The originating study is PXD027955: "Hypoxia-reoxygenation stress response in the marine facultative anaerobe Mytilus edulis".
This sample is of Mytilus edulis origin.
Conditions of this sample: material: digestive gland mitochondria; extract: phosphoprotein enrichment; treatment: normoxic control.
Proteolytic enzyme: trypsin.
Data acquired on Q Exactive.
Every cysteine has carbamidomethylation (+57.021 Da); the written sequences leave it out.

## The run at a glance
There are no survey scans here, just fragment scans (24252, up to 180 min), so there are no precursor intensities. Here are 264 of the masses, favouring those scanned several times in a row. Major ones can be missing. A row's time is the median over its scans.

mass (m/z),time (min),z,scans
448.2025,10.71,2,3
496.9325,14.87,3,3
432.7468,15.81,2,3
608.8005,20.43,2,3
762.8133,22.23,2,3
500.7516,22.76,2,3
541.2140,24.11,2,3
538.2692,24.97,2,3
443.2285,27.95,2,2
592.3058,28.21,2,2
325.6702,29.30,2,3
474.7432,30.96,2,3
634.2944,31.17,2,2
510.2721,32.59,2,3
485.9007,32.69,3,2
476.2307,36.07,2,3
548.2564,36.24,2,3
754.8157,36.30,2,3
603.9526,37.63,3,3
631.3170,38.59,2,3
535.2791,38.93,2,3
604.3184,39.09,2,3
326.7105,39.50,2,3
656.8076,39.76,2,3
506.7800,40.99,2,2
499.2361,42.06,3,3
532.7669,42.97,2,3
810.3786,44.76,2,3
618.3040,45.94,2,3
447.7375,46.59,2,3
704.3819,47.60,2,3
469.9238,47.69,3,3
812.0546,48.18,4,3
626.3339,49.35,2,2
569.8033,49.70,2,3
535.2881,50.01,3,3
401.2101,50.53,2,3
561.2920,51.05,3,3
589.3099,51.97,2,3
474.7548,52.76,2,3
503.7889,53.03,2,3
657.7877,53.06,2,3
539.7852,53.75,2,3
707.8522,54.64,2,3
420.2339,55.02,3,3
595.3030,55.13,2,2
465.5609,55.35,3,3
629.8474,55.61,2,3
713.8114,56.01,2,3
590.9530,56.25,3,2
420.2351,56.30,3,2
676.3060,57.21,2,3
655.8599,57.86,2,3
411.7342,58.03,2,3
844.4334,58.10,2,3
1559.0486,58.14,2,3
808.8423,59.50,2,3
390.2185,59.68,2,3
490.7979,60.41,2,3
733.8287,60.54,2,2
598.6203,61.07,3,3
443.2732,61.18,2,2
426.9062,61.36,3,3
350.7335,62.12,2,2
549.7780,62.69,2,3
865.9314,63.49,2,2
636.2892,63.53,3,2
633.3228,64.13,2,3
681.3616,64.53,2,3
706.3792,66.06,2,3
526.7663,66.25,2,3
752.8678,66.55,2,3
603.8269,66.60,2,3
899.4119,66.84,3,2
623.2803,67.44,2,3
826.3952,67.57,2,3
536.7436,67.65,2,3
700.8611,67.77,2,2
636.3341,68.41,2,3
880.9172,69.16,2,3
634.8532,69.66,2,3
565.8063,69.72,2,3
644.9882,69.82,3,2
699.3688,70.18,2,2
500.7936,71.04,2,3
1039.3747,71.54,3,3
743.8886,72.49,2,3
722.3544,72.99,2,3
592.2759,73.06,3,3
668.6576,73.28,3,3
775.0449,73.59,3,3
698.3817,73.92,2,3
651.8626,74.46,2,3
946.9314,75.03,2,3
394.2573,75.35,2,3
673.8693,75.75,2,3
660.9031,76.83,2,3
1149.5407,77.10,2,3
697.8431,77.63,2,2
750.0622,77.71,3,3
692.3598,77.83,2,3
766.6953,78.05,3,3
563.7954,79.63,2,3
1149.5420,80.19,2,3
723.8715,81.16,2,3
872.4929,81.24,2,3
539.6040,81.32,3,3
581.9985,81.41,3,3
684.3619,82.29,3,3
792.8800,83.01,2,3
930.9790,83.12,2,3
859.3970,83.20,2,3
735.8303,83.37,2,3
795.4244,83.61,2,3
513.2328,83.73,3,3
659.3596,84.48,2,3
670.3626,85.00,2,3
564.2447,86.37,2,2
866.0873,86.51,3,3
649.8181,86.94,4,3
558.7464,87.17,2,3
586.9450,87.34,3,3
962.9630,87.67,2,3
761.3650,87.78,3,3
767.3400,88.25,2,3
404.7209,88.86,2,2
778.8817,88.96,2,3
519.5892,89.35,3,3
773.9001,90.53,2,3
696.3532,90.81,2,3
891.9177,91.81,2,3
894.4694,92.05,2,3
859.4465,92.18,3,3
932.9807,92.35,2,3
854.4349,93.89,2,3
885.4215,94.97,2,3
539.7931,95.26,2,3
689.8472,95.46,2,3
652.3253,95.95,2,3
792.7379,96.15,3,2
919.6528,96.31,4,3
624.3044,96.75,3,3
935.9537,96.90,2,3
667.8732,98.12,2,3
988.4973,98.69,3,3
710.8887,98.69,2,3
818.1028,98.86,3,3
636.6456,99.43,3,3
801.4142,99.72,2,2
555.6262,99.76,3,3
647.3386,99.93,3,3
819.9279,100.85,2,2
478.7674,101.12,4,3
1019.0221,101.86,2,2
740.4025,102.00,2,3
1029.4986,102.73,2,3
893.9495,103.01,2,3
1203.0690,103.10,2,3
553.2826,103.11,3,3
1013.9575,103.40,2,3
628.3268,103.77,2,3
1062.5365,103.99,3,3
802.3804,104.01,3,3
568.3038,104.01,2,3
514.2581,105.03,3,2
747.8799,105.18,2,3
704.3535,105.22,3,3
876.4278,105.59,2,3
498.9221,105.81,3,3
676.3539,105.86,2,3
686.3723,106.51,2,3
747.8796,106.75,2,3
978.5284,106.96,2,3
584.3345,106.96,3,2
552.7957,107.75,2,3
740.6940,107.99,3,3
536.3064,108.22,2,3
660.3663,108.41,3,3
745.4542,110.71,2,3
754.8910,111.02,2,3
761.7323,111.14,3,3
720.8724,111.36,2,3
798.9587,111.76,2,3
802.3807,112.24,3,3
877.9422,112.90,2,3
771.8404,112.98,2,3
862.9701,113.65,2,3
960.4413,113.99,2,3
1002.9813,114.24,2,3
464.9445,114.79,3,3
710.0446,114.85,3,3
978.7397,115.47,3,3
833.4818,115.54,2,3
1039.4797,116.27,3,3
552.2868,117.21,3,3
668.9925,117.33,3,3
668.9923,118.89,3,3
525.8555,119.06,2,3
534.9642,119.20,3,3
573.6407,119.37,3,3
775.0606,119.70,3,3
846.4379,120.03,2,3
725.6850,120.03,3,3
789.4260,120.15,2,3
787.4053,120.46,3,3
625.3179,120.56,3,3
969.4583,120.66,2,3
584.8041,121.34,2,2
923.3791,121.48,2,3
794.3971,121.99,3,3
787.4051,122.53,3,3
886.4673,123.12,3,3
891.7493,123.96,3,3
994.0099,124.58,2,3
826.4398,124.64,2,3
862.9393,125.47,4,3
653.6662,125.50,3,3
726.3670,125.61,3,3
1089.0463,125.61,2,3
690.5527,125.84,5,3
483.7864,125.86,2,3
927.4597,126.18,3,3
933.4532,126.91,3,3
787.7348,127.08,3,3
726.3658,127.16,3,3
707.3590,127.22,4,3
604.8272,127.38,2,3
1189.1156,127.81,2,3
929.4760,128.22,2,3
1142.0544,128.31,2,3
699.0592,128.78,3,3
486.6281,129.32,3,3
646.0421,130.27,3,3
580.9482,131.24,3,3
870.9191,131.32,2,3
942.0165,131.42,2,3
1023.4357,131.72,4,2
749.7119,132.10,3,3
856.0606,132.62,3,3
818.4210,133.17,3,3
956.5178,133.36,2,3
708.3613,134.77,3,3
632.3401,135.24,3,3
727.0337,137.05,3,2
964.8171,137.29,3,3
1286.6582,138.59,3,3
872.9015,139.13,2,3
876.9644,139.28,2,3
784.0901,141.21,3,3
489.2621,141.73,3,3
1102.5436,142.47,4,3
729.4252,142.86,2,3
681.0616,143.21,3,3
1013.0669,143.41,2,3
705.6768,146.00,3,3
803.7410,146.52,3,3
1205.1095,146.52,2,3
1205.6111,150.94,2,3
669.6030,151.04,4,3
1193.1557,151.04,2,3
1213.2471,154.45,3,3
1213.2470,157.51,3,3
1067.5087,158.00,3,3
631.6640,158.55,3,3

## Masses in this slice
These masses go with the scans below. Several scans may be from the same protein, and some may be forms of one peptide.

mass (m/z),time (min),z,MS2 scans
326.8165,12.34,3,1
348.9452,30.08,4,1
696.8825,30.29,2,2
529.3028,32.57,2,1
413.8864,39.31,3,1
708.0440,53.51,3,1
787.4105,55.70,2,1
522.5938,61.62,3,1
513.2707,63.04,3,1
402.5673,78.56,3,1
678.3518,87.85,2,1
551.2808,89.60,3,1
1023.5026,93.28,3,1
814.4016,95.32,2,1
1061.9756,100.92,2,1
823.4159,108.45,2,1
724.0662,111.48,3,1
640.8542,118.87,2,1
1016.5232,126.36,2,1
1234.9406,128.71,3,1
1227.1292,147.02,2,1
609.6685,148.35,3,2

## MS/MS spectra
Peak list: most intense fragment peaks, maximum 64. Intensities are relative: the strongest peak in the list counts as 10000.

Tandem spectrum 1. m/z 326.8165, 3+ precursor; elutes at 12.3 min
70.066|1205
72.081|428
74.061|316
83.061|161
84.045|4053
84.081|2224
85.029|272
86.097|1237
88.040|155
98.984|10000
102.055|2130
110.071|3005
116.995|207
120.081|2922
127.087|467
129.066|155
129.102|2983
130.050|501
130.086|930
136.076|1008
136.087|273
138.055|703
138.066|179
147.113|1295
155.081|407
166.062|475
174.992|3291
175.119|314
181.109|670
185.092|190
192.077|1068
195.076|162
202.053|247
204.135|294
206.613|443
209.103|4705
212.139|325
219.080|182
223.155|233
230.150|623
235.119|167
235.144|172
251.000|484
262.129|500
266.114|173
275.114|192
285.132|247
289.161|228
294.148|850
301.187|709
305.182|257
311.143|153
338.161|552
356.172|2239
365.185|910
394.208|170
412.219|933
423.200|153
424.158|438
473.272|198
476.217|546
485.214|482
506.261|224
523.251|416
Proposed peptides:
- AHFEEAM[+15.9949]K (confidence 99%)
Peak annotations:
209.103  b2
84.045  E-H2O immonium
110.071  H immonium
129.102  y1-H2O
120.081  F immonium
356.172  b3
84.081  K-NH3 immonium
102.055  E immonium
147.113  y1
130.086  y1-NH3
365.185  y3
294.148  y2
301.187  y3-CH4SO
181.109  a2
230.150  y2-CH4SO
338.161  b3-H2O
476.217  y4-H2O
485.214  b4
74.061  y1^2

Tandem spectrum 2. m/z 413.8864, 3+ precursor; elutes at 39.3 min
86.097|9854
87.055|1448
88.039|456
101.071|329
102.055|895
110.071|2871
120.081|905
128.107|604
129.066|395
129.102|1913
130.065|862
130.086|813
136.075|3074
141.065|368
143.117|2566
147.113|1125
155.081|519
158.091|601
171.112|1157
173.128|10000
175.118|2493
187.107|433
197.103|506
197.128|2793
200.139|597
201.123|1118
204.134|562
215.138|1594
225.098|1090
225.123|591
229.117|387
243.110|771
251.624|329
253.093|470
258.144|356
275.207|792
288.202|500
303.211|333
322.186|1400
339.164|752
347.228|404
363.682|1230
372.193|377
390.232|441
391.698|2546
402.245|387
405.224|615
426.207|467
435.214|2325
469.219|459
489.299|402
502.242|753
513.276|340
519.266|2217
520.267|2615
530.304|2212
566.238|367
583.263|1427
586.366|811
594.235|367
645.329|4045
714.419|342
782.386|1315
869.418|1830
Proposed peptides:
- SLGLSHDQNLR (confidence 99%)
Peak annotations:
173.128  a2
86.097  L/I immonium
645.329  y5
110.071  H immonium
520.267  y9^2
143.117  internal LG-CO
391.698  y6^2
175.118  y1
435.214  y7^2
530.304  y4
869.418  y7
87.055  N immonium
782.386  y6
171.112  internal LG
201.123  b2
225.098  internal SH
243.110  internal QN
158.091  y1-NH3
197.103  internal SH-CO
288.202  y2
253.093  internal HD
426.207  y7-H2O^2
88.039  D immonium
402.245  y3
258.144  b3
513.276  y4-NH3
101.071  Q immonium

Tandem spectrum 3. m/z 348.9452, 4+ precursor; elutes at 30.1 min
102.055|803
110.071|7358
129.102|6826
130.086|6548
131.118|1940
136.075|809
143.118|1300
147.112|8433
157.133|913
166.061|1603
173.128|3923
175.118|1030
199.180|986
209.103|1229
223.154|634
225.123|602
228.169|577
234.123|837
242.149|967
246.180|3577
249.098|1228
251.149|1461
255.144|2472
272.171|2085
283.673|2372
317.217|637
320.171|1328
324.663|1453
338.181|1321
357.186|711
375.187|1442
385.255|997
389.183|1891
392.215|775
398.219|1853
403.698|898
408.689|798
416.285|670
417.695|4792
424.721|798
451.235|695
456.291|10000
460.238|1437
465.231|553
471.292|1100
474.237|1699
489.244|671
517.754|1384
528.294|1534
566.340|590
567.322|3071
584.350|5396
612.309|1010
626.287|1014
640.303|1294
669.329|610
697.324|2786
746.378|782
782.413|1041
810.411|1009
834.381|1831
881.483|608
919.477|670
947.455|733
Proposed peptides:
- SIHAERPGEGIVK (confidence 99%)
Peak annotations:
147.112  y1
110.071  H immonium
129.102  y1-H2O
130.086  y1-NH3
173.128  a2
246.180  y2
398.219  y11^3
528.294  y10^2
517.754  b10^2
320.171  b3-H2O
338.181  b3
102.055  E immonium
424.721  b8^2
357.186  internal AER
489.244  b9^2
416.285  y4
228.169  y2-H2O

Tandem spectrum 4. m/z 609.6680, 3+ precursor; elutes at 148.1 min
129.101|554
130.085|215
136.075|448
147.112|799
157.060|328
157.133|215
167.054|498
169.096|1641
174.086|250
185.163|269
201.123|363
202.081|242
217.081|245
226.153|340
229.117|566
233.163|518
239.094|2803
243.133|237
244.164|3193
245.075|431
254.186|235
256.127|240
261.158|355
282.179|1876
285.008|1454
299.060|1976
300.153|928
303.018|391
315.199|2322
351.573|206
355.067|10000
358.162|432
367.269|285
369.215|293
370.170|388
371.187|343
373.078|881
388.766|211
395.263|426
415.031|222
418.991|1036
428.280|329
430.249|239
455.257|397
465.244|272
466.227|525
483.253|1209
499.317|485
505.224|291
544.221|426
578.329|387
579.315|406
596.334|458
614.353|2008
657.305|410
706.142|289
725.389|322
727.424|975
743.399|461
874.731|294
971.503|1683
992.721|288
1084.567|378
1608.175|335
Proposed peptides:
- NSPAIIFIDELDAIAPK (confidence 99%)
Peak annotations:
244.164  y2
315.199  y3
614.353  y6
282.179  internal PAI
971.503  b9
483.253  b5
727.424  y7
300.153  internal LDA
147.112  y1
129.101  y1-H2O
466.227  b5-NH3
499.317  y5
743.399  b7
596.334  b6
395.263  internal PAII
579.315  b6-NH3
455.257  a5
370.170  b4
578.329  b6-H2O
1084.567  y10
371.187  internal DAIA
226.153  y2-H2O
428.280  y4
725.389  b7-H2O
505.224  internal FIDE
465.244  b5-H2O
174.086  a2
202.081  b2
256.127  internal SPA
130.085  y1-NH3

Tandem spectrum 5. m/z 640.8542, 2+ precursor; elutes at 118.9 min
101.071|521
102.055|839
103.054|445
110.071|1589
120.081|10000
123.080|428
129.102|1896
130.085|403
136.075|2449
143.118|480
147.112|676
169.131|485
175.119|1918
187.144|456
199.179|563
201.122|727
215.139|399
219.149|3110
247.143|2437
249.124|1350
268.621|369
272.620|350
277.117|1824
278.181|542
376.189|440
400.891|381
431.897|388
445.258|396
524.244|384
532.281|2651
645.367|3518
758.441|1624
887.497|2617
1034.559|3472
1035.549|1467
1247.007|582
Proposed peptides:
- FVFEILSGNVR (confidence 99%)
Peak annotations:
120.081  F immonium
645.367  y6
1034.559  y9
219.149  a2
532.281  y5
887.497  y8
247.143  b2
175.119  y1
277.117  internal FE
758.441  y7
249.124  internal FE-CO
102.055  E immonium
201.122  internal LS
445.258  y4

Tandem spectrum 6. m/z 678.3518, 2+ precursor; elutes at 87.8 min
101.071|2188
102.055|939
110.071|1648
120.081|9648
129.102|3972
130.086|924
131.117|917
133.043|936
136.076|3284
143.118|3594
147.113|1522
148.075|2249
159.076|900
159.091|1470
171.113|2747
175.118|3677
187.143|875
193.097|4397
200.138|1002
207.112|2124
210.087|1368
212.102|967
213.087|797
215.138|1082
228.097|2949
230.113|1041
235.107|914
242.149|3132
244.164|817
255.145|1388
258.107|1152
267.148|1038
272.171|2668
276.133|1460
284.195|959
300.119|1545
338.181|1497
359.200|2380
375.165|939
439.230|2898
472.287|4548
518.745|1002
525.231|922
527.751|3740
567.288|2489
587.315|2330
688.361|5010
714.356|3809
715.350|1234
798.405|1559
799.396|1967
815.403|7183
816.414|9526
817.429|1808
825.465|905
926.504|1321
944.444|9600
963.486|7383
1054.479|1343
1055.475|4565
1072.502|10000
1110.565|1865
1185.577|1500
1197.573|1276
Proposed peptides:
- GLIQETFQTYR (confidence 99%)
Peak annotations:
1072.502  y8
120.081  F immonium
944.444  y7
815.403  y6
1055.475  y8-NH3
714.356  y5
527.751  y8-H2O^2
175.118  y1
143.118  a2
136.076  Y immonium
242.149  internal IQ
439.230  y3
171.113  b2
567.288  y4
101.071  Q immonium
1185.577  y9
338.181  y2
276.133  internal FQ
1054.479  y8-H2O
258.107  internal QE
230.113  internal QT
212.102  internal QT-H2O
284.195  b3
102.055  E immonium

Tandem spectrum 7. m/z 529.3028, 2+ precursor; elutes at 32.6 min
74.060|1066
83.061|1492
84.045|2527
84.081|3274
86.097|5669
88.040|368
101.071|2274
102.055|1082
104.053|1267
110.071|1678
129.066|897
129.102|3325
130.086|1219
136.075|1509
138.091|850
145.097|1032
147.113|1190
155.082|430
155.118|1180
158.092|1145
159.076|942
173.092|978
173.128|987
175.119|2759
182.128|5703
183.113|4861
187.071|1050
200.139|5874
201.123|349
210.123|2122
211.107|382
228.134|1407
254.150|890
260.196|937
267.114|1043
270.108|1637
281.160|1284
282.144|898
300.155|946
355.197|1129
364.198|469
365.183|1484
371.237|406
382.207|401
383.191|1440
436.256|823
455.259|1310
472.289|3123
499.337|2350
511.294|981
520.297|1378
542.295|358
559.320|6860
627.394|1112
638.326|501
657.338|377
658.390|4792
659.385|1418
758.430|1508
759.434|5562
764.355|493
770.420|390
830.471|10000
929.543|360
Proposed peptides:
- QVATVSPTVR (confidence 99%)
Peak annotations:
830.471  y8
559.320  y5
200.139  a2
759.434  y7
183.113  internal TV-H2O
658.390  y6
472.289  y4
175.119  y1
84.045  Q-NH3 immonium
101.071  a1
210.123  b2-H2O
383.191  b4-NH3
228.134  b2
520.297  precursor-H2O^2
455.259  y4-NH3
281.160  b3-H2O
158.092  y1-NH3
74.060  T immonium
145.097  internal AT-CO
173.128  internal TV-CO
173.092  internal AT
282.144  b3-NH3
155.082  internal AT-H2O
382.207  b4-H2O
211.107  b2-NH3
929.543  y9
542.295  y5-NH3
201.123  internal TV

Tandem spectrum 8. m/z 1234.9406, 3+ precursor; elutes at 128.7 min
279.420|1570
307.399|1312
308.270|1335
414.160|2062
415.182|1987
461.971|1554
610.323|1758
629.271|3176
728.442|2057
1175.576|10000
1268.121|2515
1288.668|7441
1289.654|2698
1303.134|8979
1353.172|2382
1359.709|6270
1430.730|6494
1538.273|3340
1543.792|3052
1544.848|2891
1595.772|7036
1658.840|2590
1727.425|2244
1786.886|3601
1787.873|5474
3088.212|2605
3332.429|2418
Proposed peptides:
- LADDVDLEQVASETHGHVGADLAALCSEAALQQIR (confidence 90%)
Peak annotations:
1175.576  y10
1303.134  y25^2
1288.668  y11
1430.730  y13
1359.709  y12
1786.886  y17
629.271  b6
1543.792  y14
1658.840  y15
728.442  y6
415.182  b4

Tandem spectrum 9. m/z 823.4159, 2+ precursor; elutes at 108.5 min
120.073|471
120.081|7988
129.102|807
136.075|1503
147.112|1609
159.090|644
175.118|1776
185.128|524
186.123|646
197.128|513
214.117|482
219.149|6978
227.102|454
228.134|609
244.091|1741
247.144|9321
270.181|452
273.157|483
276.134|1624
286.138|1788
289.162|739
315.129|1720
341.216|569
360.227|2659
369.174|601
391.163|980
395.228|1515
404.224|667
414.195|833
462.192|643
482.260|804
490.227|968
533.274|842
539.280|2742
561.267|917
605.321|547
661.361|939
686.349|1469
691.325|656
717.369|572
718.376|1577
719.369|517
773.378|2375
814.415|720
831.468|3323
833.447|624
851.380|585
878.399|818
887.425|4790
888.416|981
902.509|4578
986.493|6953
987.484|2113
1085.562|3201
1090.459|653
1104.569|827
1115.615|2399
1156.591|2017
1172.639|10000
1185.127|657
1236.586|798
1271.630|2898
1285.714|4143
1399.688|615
Proposed peptides:
- VFQDAVVNSFGSFTK (confidence 99%)
Peak annotations:
247.144  b2
120.081  F immonium
219.149  a2
986.493  y9
887.425  y8
1085.562  y10
1271.630  y12
539.280  y5
773.378  y7
1156.591  y11
286.138  internal DAV
244.091  internal QD
315.129  internal QDA
276.134  internal FQ
147.112  y1
395.228  y3
686.349  y6
391.163  internal FQD
490.227  b4
561.267  b5
533.274  a5
414.195  internal QDAV
129.102  y1-H2O
482.260  y4
814.415  precursor-H2O^2
186.123  internal VN-CO
1399.688  y13
214.117  internal VN
270.181  internal AVV
Probably co-isolated: VFIIGGGVAGLSAVGTAR, 2+, precursor 822.98. Ions: y1 175.118, b3 360.227, y4 404.224, y7 661.361, y9 831.468, y10 902.509, y13 1115.615, y14 1172.639, y15 1285.714

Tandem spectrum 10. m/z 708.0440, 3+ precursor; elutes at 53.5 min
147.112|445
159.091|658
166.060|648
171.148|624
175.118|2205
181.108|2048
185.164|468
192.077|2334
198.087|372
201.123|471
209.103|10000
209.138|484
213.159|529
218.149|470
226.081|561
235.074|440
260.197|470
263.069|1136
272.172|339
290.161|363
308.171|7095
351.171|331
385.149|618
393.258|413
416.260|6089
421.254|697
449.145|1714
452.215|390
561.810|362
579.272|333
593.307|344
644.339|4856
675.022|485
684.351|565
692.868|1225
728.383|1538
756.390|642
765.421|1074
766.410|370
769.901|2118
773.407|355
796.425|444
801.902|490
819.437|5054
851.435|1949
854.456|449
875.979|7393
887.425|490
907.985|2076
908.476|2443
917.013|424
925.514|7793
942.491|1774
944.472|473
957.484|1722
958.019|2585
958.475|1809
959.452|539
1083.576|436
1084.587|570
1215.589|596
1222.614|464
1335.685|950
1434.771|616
Proposed peptides:
- AHVIVM[+15.9949]AATNRPNSIDGALR (confidence 99%)
Peak annotations:
209.103  b2
875.979  y17-CH4SO^2
308.171  b3
416.260  y4
819.437  y16-CH4SO^2
175.118  y1
769.901  y15-CH4SO^2
907.985  y17^2
181.108  a2
851.435  y16^2
942.491  y9
728.383  y14^2
692.868  y13^2
421.254  b4
684.351  y13-NH3^2
801.902  y15^2
796.425  b15^2
393.258  a4
290.161  b3-H2O

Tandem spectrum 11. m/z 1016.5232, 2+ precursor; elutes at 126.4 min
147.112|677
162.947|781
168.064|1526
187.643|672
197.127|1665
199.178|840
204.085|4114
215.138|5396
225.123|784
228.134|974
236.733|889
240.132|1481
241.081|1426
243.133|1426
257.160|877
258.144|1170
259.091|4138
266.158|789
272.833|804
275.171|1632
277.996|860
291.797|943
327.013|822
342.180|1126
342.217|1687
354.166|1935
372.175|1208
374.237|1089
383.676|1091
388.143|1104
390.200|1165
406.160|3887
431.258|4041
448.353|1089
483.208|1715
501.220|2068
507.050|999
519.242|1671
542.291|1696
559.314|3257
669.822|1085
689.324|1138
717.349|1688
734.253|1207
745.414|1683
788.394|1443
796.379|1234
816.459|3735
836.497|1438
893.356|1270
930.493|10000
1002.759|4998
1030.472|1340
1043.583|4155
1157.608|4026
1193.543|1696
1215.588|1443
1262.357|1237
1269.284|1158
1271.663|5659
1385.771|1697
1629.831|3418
Proposed peptides:
- EIEEFLNNINASVQGVQK (confidence 99%)
Peak annotations:
930.493  y9
1271.663  y12
215.138  a2
1043.583  y10
259.091  internal EE
431.258  y4
1157.608  y11
406.160  internal EEF
816.459  y8
559.314  y5
501.220  b4
354.166  b3-H2O
483.208  b4-H2O
542.291  y5-NH3
745.414  y7
519.242  internal IEEF
275.171  y2
241.081  internal EE-H2O
243.133  b2
372.175  b3
258.144  y2-NH3
390.200  internal EFL
374.237  y3
228.134  internal LN
257.160  y2-H2O
225.123  b2-H2O
147.112  y1

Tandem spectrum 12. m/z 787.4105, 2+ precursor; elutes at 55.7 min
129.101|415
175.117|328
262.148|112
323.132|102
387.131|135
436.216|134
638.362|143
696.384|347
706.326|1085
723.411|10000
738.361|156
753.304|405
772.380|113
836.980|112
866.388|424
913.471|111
Proposed peptides: no peptide assigned

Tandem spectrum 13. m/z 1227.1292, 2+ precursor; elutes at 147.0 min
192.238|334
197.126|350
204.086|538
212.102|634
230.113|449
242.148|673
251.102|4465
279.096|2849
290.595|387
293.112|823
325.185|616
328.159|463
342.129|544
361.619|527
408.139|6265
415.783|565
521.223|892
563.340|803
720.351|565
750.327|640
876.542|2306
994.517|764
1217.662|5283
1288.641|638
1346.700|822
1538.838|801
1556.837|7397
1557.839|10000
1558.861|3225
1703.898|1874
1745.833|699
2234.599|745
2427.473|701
Proposed peptides:
- DYEIQTFPLEPEDSILTTTLK (confidence 90%)
Peak annotations:
1557.839  y14 M+1
1556.837  y14
408.139  b3
1217.662  y11
251.102  a2
279.096  b2
876.542  y8
1703.898  y15
521.223  b4
293.112  internal YE
1346.700  y12
563.340  y5
1538.838  y14-H2O
242.148  internal IQ
750.327  b6
212.102  internal QT-H2O
342.129  internal PED
230.113  internal QT

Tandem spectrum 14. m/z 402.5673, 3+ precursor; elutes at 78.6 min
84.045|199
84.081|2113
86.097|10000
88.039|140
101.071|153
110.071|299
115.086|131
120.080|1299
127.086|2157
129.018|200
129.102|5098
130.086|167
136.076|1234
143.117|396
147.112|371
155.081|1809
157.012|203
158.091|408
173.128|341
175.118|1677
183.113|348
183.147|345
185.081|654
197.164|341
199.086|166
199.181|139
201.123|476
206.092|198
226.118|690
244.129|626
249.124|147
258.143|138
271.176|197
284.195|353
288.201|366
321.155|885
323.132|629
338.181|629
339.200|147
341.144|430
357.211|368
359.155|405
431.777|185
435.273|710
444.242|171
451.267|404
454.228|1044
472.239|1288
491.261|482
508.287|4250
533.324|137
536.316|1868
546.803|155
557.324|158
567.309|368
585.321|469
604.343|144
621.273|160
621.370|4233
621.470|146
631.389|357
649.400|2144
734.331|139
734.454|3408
Proposed peptides:
- IDDKLIGLYR (confidence 99%)
Peak annotations:
86.097  L/I immonium
508.287  y4
621.370  y5
734.454  y6
84.081  K-NH3 immonium
175.118  y1
472.239  b4
136.076  Y immonium
454.228  b4-H2O
321.155  y2-NH3
338.181  y2
244.129  internal DK
491.261  y4-NH3
201.123  a2
585.321  b5
158.091  y1-NH3
359.155  internal DDK
451.267  y3
357.211  internal DKL
567.309  b5-H2O
284.195  internal LIG
431.777  y7^2
444.242  a4
557.324  a5
546.803  y9^2
604.343  y5-NH3
88.039  D immonium

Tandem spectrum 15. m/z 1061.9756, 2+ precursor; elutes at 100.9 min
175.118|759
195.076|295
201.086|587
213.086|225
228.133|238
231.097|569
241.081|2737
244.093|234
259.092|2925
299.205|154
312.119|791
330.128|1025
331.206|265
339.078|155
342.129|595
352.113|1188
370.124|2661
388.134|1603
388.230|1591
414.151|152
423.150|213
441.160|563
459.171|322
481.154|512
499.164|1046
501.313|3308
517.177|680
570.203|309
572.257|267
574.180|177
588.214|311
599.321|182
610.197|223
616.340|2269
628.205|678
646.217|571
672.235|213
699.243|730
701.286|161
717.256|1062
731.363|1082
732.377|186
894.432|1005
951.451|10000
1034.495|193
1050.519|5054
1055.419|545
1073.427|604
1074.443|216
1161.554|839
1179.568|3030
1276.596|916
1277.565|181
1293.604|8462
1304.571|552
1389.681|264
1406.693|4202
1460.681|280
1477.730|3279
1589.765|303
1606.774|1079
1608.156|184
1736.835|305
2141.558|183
Proposed peptides:
- EEEEEALNEVGYDDIGGVR (confidence 99%)
Peak annotations:
951.451  y9
1293.604  y12
1050.519  y10
1406.693  y13
501.313  y5
1477.730  y14
1179.568  y11
259.092  b2
241.081  b2-H2O
370.124  b3-H2O
616.340  y6
388.134  b3
388.230  y4
731.363  y7
1606.774  y15
717.256  b6
499.164  b4-H2O
330.128  internal EEA
894.432  y8
1161.554  y11-H2O
312.119  internal EEA-H2O
175.118  y1
699.243  b6-H2O
517.177  b4
628.205  b5-H2O
1073.427  b9
201.086  internal EA
646.217  b5
231.097  a2
1055.419  b9-H2O
459.171  internal EEEA
331.206  y3
228.133  internal LN
244.093  internal NE

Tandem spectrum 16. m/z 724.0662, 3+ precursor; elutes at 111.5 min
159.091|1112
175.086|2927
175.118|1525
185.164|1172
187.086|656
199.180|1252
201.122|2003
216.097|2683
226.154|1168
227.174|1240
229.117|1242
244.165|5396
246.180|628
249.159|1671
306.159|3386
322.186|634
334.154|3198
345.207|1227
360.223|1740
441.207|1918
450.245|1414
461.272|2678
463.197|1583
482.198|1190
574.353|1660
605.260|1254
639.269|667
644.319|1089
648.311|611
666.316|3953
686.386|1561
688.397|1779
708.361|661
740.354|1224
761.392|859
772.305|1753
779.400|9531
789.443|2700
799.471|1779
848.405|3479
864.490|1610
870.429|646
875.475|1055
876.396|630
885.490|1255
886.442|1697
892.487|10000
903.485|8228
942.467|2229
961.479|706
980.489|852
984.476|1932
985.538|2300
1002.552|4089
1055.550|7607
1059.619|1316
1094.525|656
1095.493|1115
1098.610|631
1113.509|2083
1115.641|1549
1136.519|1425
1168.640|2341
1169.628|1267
Proposed peptides:
- LAHQTDLLYLVNTNLTNVK (confidence 99%)
Peak annotations:
892.487  b8
779.400  b7
903.485  y8
1055.550  b9
1002.552  y9
666.316  b6
789.443  y7
216.097  internal NT
461.272  y4
1168.640  b10
985.538  y9-NH3
201.122  internal DL-CO
688.397  y6
360.223  y3
574.353  y5
864.490  a8
1115.641  y10
450.245  b4
199.180  internal LL-CO
229.117  internal DL
227.174  internal LL
482.198  internal HQTD
761.392  b7-H2O
322.186  b3
1098.610  y10-NH3
246.180  y2
648.311  b6-H2O

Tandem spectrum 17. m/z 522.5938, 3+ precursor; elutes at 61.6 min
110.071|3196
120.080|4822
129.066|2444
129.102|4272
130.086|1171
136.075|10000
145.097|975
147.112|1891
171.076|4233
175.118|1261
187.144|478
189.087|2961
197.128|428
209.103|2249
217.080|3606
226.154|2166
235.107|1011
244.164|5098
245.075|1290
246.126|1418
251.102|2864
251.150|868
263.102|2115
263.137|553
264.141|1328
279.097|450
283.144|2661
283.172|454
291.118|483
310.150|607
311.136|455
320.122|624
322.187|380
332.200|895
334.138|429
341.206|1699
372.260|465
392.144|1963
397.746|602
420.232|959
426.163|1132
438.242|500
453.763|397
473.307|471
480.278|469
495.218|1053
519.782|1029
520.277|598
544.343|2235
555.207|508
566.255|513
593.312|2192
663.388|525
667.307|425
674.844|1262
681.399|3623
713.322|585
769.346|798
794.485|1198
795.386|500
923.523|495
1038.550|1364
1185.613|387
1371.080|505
Proposed peptides:
- TDYFDEIHATKPK picked at isotope +1 (confidence 99%)
Peak annotations:
136.075  Y immonium
244.164  y2
120.080  F immonium
129.102  y1-H2O
681.399  y6
217.080  b2
110.071  H immonium
189.087  a2
251.102  internal DY-CO
283.144  internal YF-CO
209.103  internal HA
544.343  y5
593.312  y10^2
226.154  y2-H2O
263.102  internal FD
392.144  internal FDE
147.112  y1
341.206  y6^2
1038.550  y9
245.075  internal DE
674.844  y11^2
794.485  y7
130.086  y1-NH3
426.163  internal DYF
495.218  internal DEIH
519.782  y9^2
235.107  internal FD-CO
332.200  y6-H2O^2
251.150  internal IH
310.150  internal HAT
397.746  y7^2
663.388  y6-H2O
555.207  internal YFDE
438.242  internal HATK
923.523  y8
473.307  y4
372.260  y3
311.136  internal YF
279.097  internal DY
1185.613  y10
322.187  internal IHA

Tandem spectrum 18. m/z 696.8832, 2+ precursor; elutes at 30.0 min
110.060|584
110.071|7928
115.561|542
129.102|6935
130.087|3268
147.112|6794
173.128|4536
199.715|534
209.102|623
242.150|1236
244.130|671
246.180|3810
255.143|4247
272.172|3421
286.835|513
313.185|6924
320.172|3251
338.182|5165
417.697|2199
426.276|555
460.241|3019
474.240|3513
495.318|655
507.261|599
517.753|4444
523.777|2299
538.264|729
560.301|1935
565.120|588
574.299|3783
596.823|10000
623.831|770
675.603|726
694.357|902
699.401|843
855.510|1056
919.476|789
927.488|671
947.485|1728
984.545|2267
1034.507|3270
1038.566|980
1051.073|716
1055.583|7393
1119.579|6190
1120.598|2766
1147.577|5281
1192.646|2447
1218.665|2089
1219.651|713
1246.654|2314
The same neutral mass as scan 3, at another charge and at about the same time. Shared peaks include scan 3's b3, b10^2, y1 and y2.
Proposed peptides:
- SIHAERPGEGIVK (confidence 99%)
Peak annotations:
596.823  y11^2
110.071  H immonium
1055.583  y10
129.102  y1-H2O
147.112  y1
1147.577  b11
338.182  b3
173.128  a2
517.753  b10^2
246.180  y2
574.299  b11^2
1034.507  b10
130.087  y1-NH3
320.172  b3-H2O
1192.646  y11
1246.654  b12
984.545  y9
1218.665  a12
855.510  y8
1038.566  y10-NH3
694.357  b6
699.401  y7
623.831  b12^2
538.264  b5
209.102  internal HA

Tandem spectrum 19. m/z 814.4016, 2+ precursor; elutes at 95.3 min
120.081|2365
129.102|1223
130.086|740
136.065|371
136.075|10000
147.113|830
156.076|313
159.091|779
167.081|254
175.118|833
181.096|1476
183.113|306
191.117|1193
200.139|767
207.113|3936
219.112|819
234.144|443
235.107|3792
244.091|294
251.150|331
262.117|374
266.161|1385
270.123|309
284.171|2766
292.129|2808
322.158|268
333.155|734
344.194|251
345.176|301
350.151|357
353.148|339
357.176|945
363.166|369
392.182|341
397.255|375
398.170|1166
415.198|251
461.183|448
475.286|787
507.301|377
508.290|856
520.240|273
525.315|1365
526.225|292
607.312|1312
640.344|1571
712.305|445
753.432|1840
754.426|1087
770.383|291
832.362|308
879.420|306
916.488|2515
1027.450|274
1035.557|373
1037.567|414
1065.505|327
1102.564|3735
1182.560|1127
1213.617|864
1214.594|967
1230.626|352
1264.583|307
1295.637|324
Proposed peptides:
- YAYQWYLDQIHK (confidence 99%)
Peak annotations:
136.075  Y immonium
207.113  a2
235.107  b2
1102.564  y8
292.129  internal YQ
284.171  y2
916.488  y7
753.432  y6
640.344  y5
266.161  y2-H2O
525.315  y4
129.102  y1-H2O
398.170  b3
357.176  internal LDQ
508.290  y4-NH3
147.113  y1
159.091  W immonium
130.086  y1-NH3
712.305  b5
507.301  y4-H2O
397.255  y3
363.166  internal AYQ
350.151  internal WY
1230.626  y9
392.182  internal YLD
251.150  internal IH
244.091  internal DQ
526.225  b4
520.240  internal YLDQ

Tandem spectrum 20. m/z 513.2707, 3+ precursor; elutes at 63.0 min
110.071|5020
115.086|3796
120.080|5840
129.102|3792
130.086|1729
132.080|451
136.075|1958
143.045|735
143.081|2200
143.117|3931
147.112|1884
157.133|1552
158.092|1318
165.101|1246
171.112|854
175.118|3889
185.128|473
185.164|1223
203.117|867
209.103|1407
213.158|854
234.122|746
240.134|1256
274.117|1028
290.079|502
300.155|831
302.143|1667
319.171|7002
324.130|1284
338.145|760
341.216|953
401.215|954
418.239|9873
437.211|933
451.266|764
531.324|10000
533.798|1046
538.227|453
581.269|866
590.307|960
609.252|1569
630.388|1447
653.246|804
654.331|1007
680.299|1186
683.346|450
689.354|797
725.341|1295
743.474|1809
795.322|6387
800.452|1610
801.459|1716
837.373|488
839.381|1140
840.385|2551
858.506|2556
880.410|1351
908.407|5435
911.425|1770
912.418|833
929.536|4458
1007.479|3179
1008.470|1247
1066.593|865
Proposed peptides:
- AAEEAHADLVIVGSR (confidence 99%)
Peak annotations:
531.324  y5
418.239  y4
319.171  y3
795.322  b8
908.407  b9
110.071  H immonium
929.536  y9
175.118  y1
115.086  a2
1007.479  b10
858.506  y8
143.081  b2
743.474  y7
302.143  y3-NH3
630.388  y6
209.103  internal AH
880.410  a9
158.092  y1-NH3
324.130  internal HAD
185.164  internal LV-CO
680.299  b7
533.798  y10^2
401.215  y4-NH3
437.211  internal HADL
1066.593  y10
213.158  internal LV
300.155  internal ADL
689.354  y13-H2O^2
338.145  internal EAH

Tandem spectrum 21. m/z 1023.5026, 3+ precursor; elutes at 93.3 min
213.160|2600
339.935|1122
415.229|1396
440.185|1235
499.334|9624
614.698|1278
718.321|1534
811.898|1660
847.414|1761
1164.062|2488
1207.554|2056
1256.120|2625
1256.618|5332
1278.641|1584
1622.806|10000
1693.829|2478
Proposed peptides:
- VIETDPSPYCIVAPDTVIHCEGDPVKR picked at isotope +1 (confidence 60%)
Peak annotations:
1622.806  y14
499.334  y4
213.160  b2
1693.829  y15
847.414  y15^2
811.898  y14^2
718.321  internal PSPYCI

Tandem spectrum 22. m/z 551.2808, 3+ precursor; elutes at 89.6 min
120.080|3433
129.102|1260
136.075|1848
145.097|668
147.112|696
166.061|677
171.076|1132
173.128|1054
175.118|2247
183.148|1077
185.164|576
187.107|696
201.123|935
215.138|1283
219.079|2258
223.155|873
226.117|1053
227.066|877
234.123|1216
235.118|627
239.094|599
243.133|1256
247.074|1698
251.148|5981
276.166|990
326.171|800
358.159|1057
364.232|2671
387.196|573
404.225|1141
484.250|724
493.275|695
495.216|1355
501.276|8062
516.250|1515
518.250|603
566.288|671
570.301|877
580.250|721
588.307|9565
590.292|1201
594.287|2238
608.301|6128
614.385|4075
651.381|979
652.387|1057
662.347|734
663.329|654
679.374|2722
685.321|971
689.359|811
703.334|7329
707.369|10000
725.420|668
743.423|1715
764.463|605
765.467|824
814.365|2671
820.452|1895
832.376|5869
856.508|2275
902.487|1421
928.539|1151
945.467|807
Proposed peptides:
- LHLEDVLEDSPQTR (confidence 99%)
Peak annotations:
707.369  b6
588.307  y5
501.276  y4
703.334  y6
608.301  b5
251.148  b2
832.376  y7
679.374  a6
364.232  b3
814.365  y7-H2O
175.118  y1
820.452  b7
495.216  internal HLED
215.138  internal LE-CO
243.133  internal LE
590.292  b5-H2O
404.225  y3
358.159  internal LED
226.117  internal PQ
276.166  y2
685.321  y6-H2O
570.301  y5-H2O
223.155  a2
689.359  b6-H2O
945.467  y8
484.250  y4-NH3
493.275  b4
387.196  y3-NH3

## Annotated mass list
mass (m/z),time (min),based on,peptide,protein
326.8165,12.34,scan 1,AHFEEAM[+15.9949]K,VCP (A0A8S3PVZ6)
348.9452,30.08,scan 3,SIHAERPGEGIVK,UspA domain-containing protein (A0A8S3QYF4)
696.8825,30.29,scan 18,SIHAERPGEGIVK,UspA domain-containing protein (A0A8S3QYF4)
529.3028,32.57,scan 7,QVATVSPTVR,Uncharacterized protein (A0A8S3R4Y7)
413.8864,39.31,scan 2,SLGLSHDQNLR,EIF3M (A0A8S3PUC6)
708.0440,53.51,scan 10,AHVIVM[+15.9949]AATNRPNSIDGALR,VCP (A0A8S3PVZ6)
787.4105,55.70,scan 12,unassigned,-
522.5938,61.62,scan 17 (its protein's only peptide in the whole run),TDYFDEIHATKPK picked at isotope +1,Uncharacterized protein (A0A8S3RLN8) (rests on one peptide)
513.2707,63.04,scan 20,AAEEAHADLVIVGSR,UspA domain-containing protein (A0A8S3QYF4)
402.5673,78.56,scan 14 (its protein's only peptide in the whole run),IDDKLIGLYR,SEPN1 (A0A8S3QL80) (rests on one peptide)
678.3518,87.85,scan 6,GLIQETFQTYR,Brain tumor protein (A0A8S3RGT3)
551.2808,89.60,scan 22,LHLEDVLEDSPQTR,APPL1 (A0A8S3QWJ6)
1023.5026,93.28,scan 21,VIETDPSPYCIVAPDTVIHCEGDPVKR picked at isotope +1 (uncertain),"VCP (A0A8S3PVZ6), if the peptide is right"
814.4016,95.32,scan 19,YAYQWYLDQIHK,UspA domain-containing protein (A0A8S3QYF4)
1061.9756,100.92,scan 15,EEEEEALNEVGYDDIGGVR,VCP (A0A8S3PVZ6)
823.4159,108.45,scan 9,VFQDAVVNSFGSFTK,Brain tumor protein (A0A8S3RGT3)
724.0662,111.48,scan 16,LAHQTDLLYLVNTNLTNVK,EIF3M (A0A8S3PUC6)
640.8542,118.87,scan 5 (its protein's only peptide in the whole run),FVFEILSGNVR,Novel STAND NTPase 3 domain-containing protein (A0A8S3VNM8) (rests on one peptide)
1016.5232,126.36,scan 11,EIEEFLNNINASVQGVQK,APPL1 (A0A8S3QWJ6)
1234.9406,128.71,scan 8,LADDVDLEQVASETHGHVGADLAALCSEAALQQIR,VCP (A0A8S3PVZ6)
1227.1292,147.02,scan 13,DYEIQTFPLEPEDSILTTTLK,APPL1 (A0A8S3QWJ6)
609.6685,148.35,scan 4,NSPAIIFIDELDAIAPK,VCP (A0A8S3PVZ6)

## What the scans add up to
- Scans 1, 4, 8, 10 and 15: 5 peptides of VCP (MEDL_2453, A0A8S3PVZ6). These scans cover residues 83-101, 187-203, 230-249, 281-315 and 640-647 of its 709 residues. Scan 21 may belong here too.
- Scans 2 and 16: 2 peptides of EIF3M (MEDL_783, A0A8S3PUC6). These scans cover residues 75-93 and 210-220 of its 327 residues.
- Scans 3, 18, 19 and 20: 3 peptides of UspA domain-containing protein (MEDL_14608, A0A8S3QYF4). These scans cover residues 24-35 and 102-129 of its 179 residues.
- Scans 6 and 9: 2 peptides of Brain tumor protein (MEDL_20359, A0A8S3RGT3). These scans cover residues 293-303 and 396-410 of its 949 residues.
- Scans 11, 13 and 22: 3 peptides of APPL1 (MEDL_13480, A0A8S3QWJ6). These scans cover residues 7-20, 67-87 and 222-239 of its 484 residues.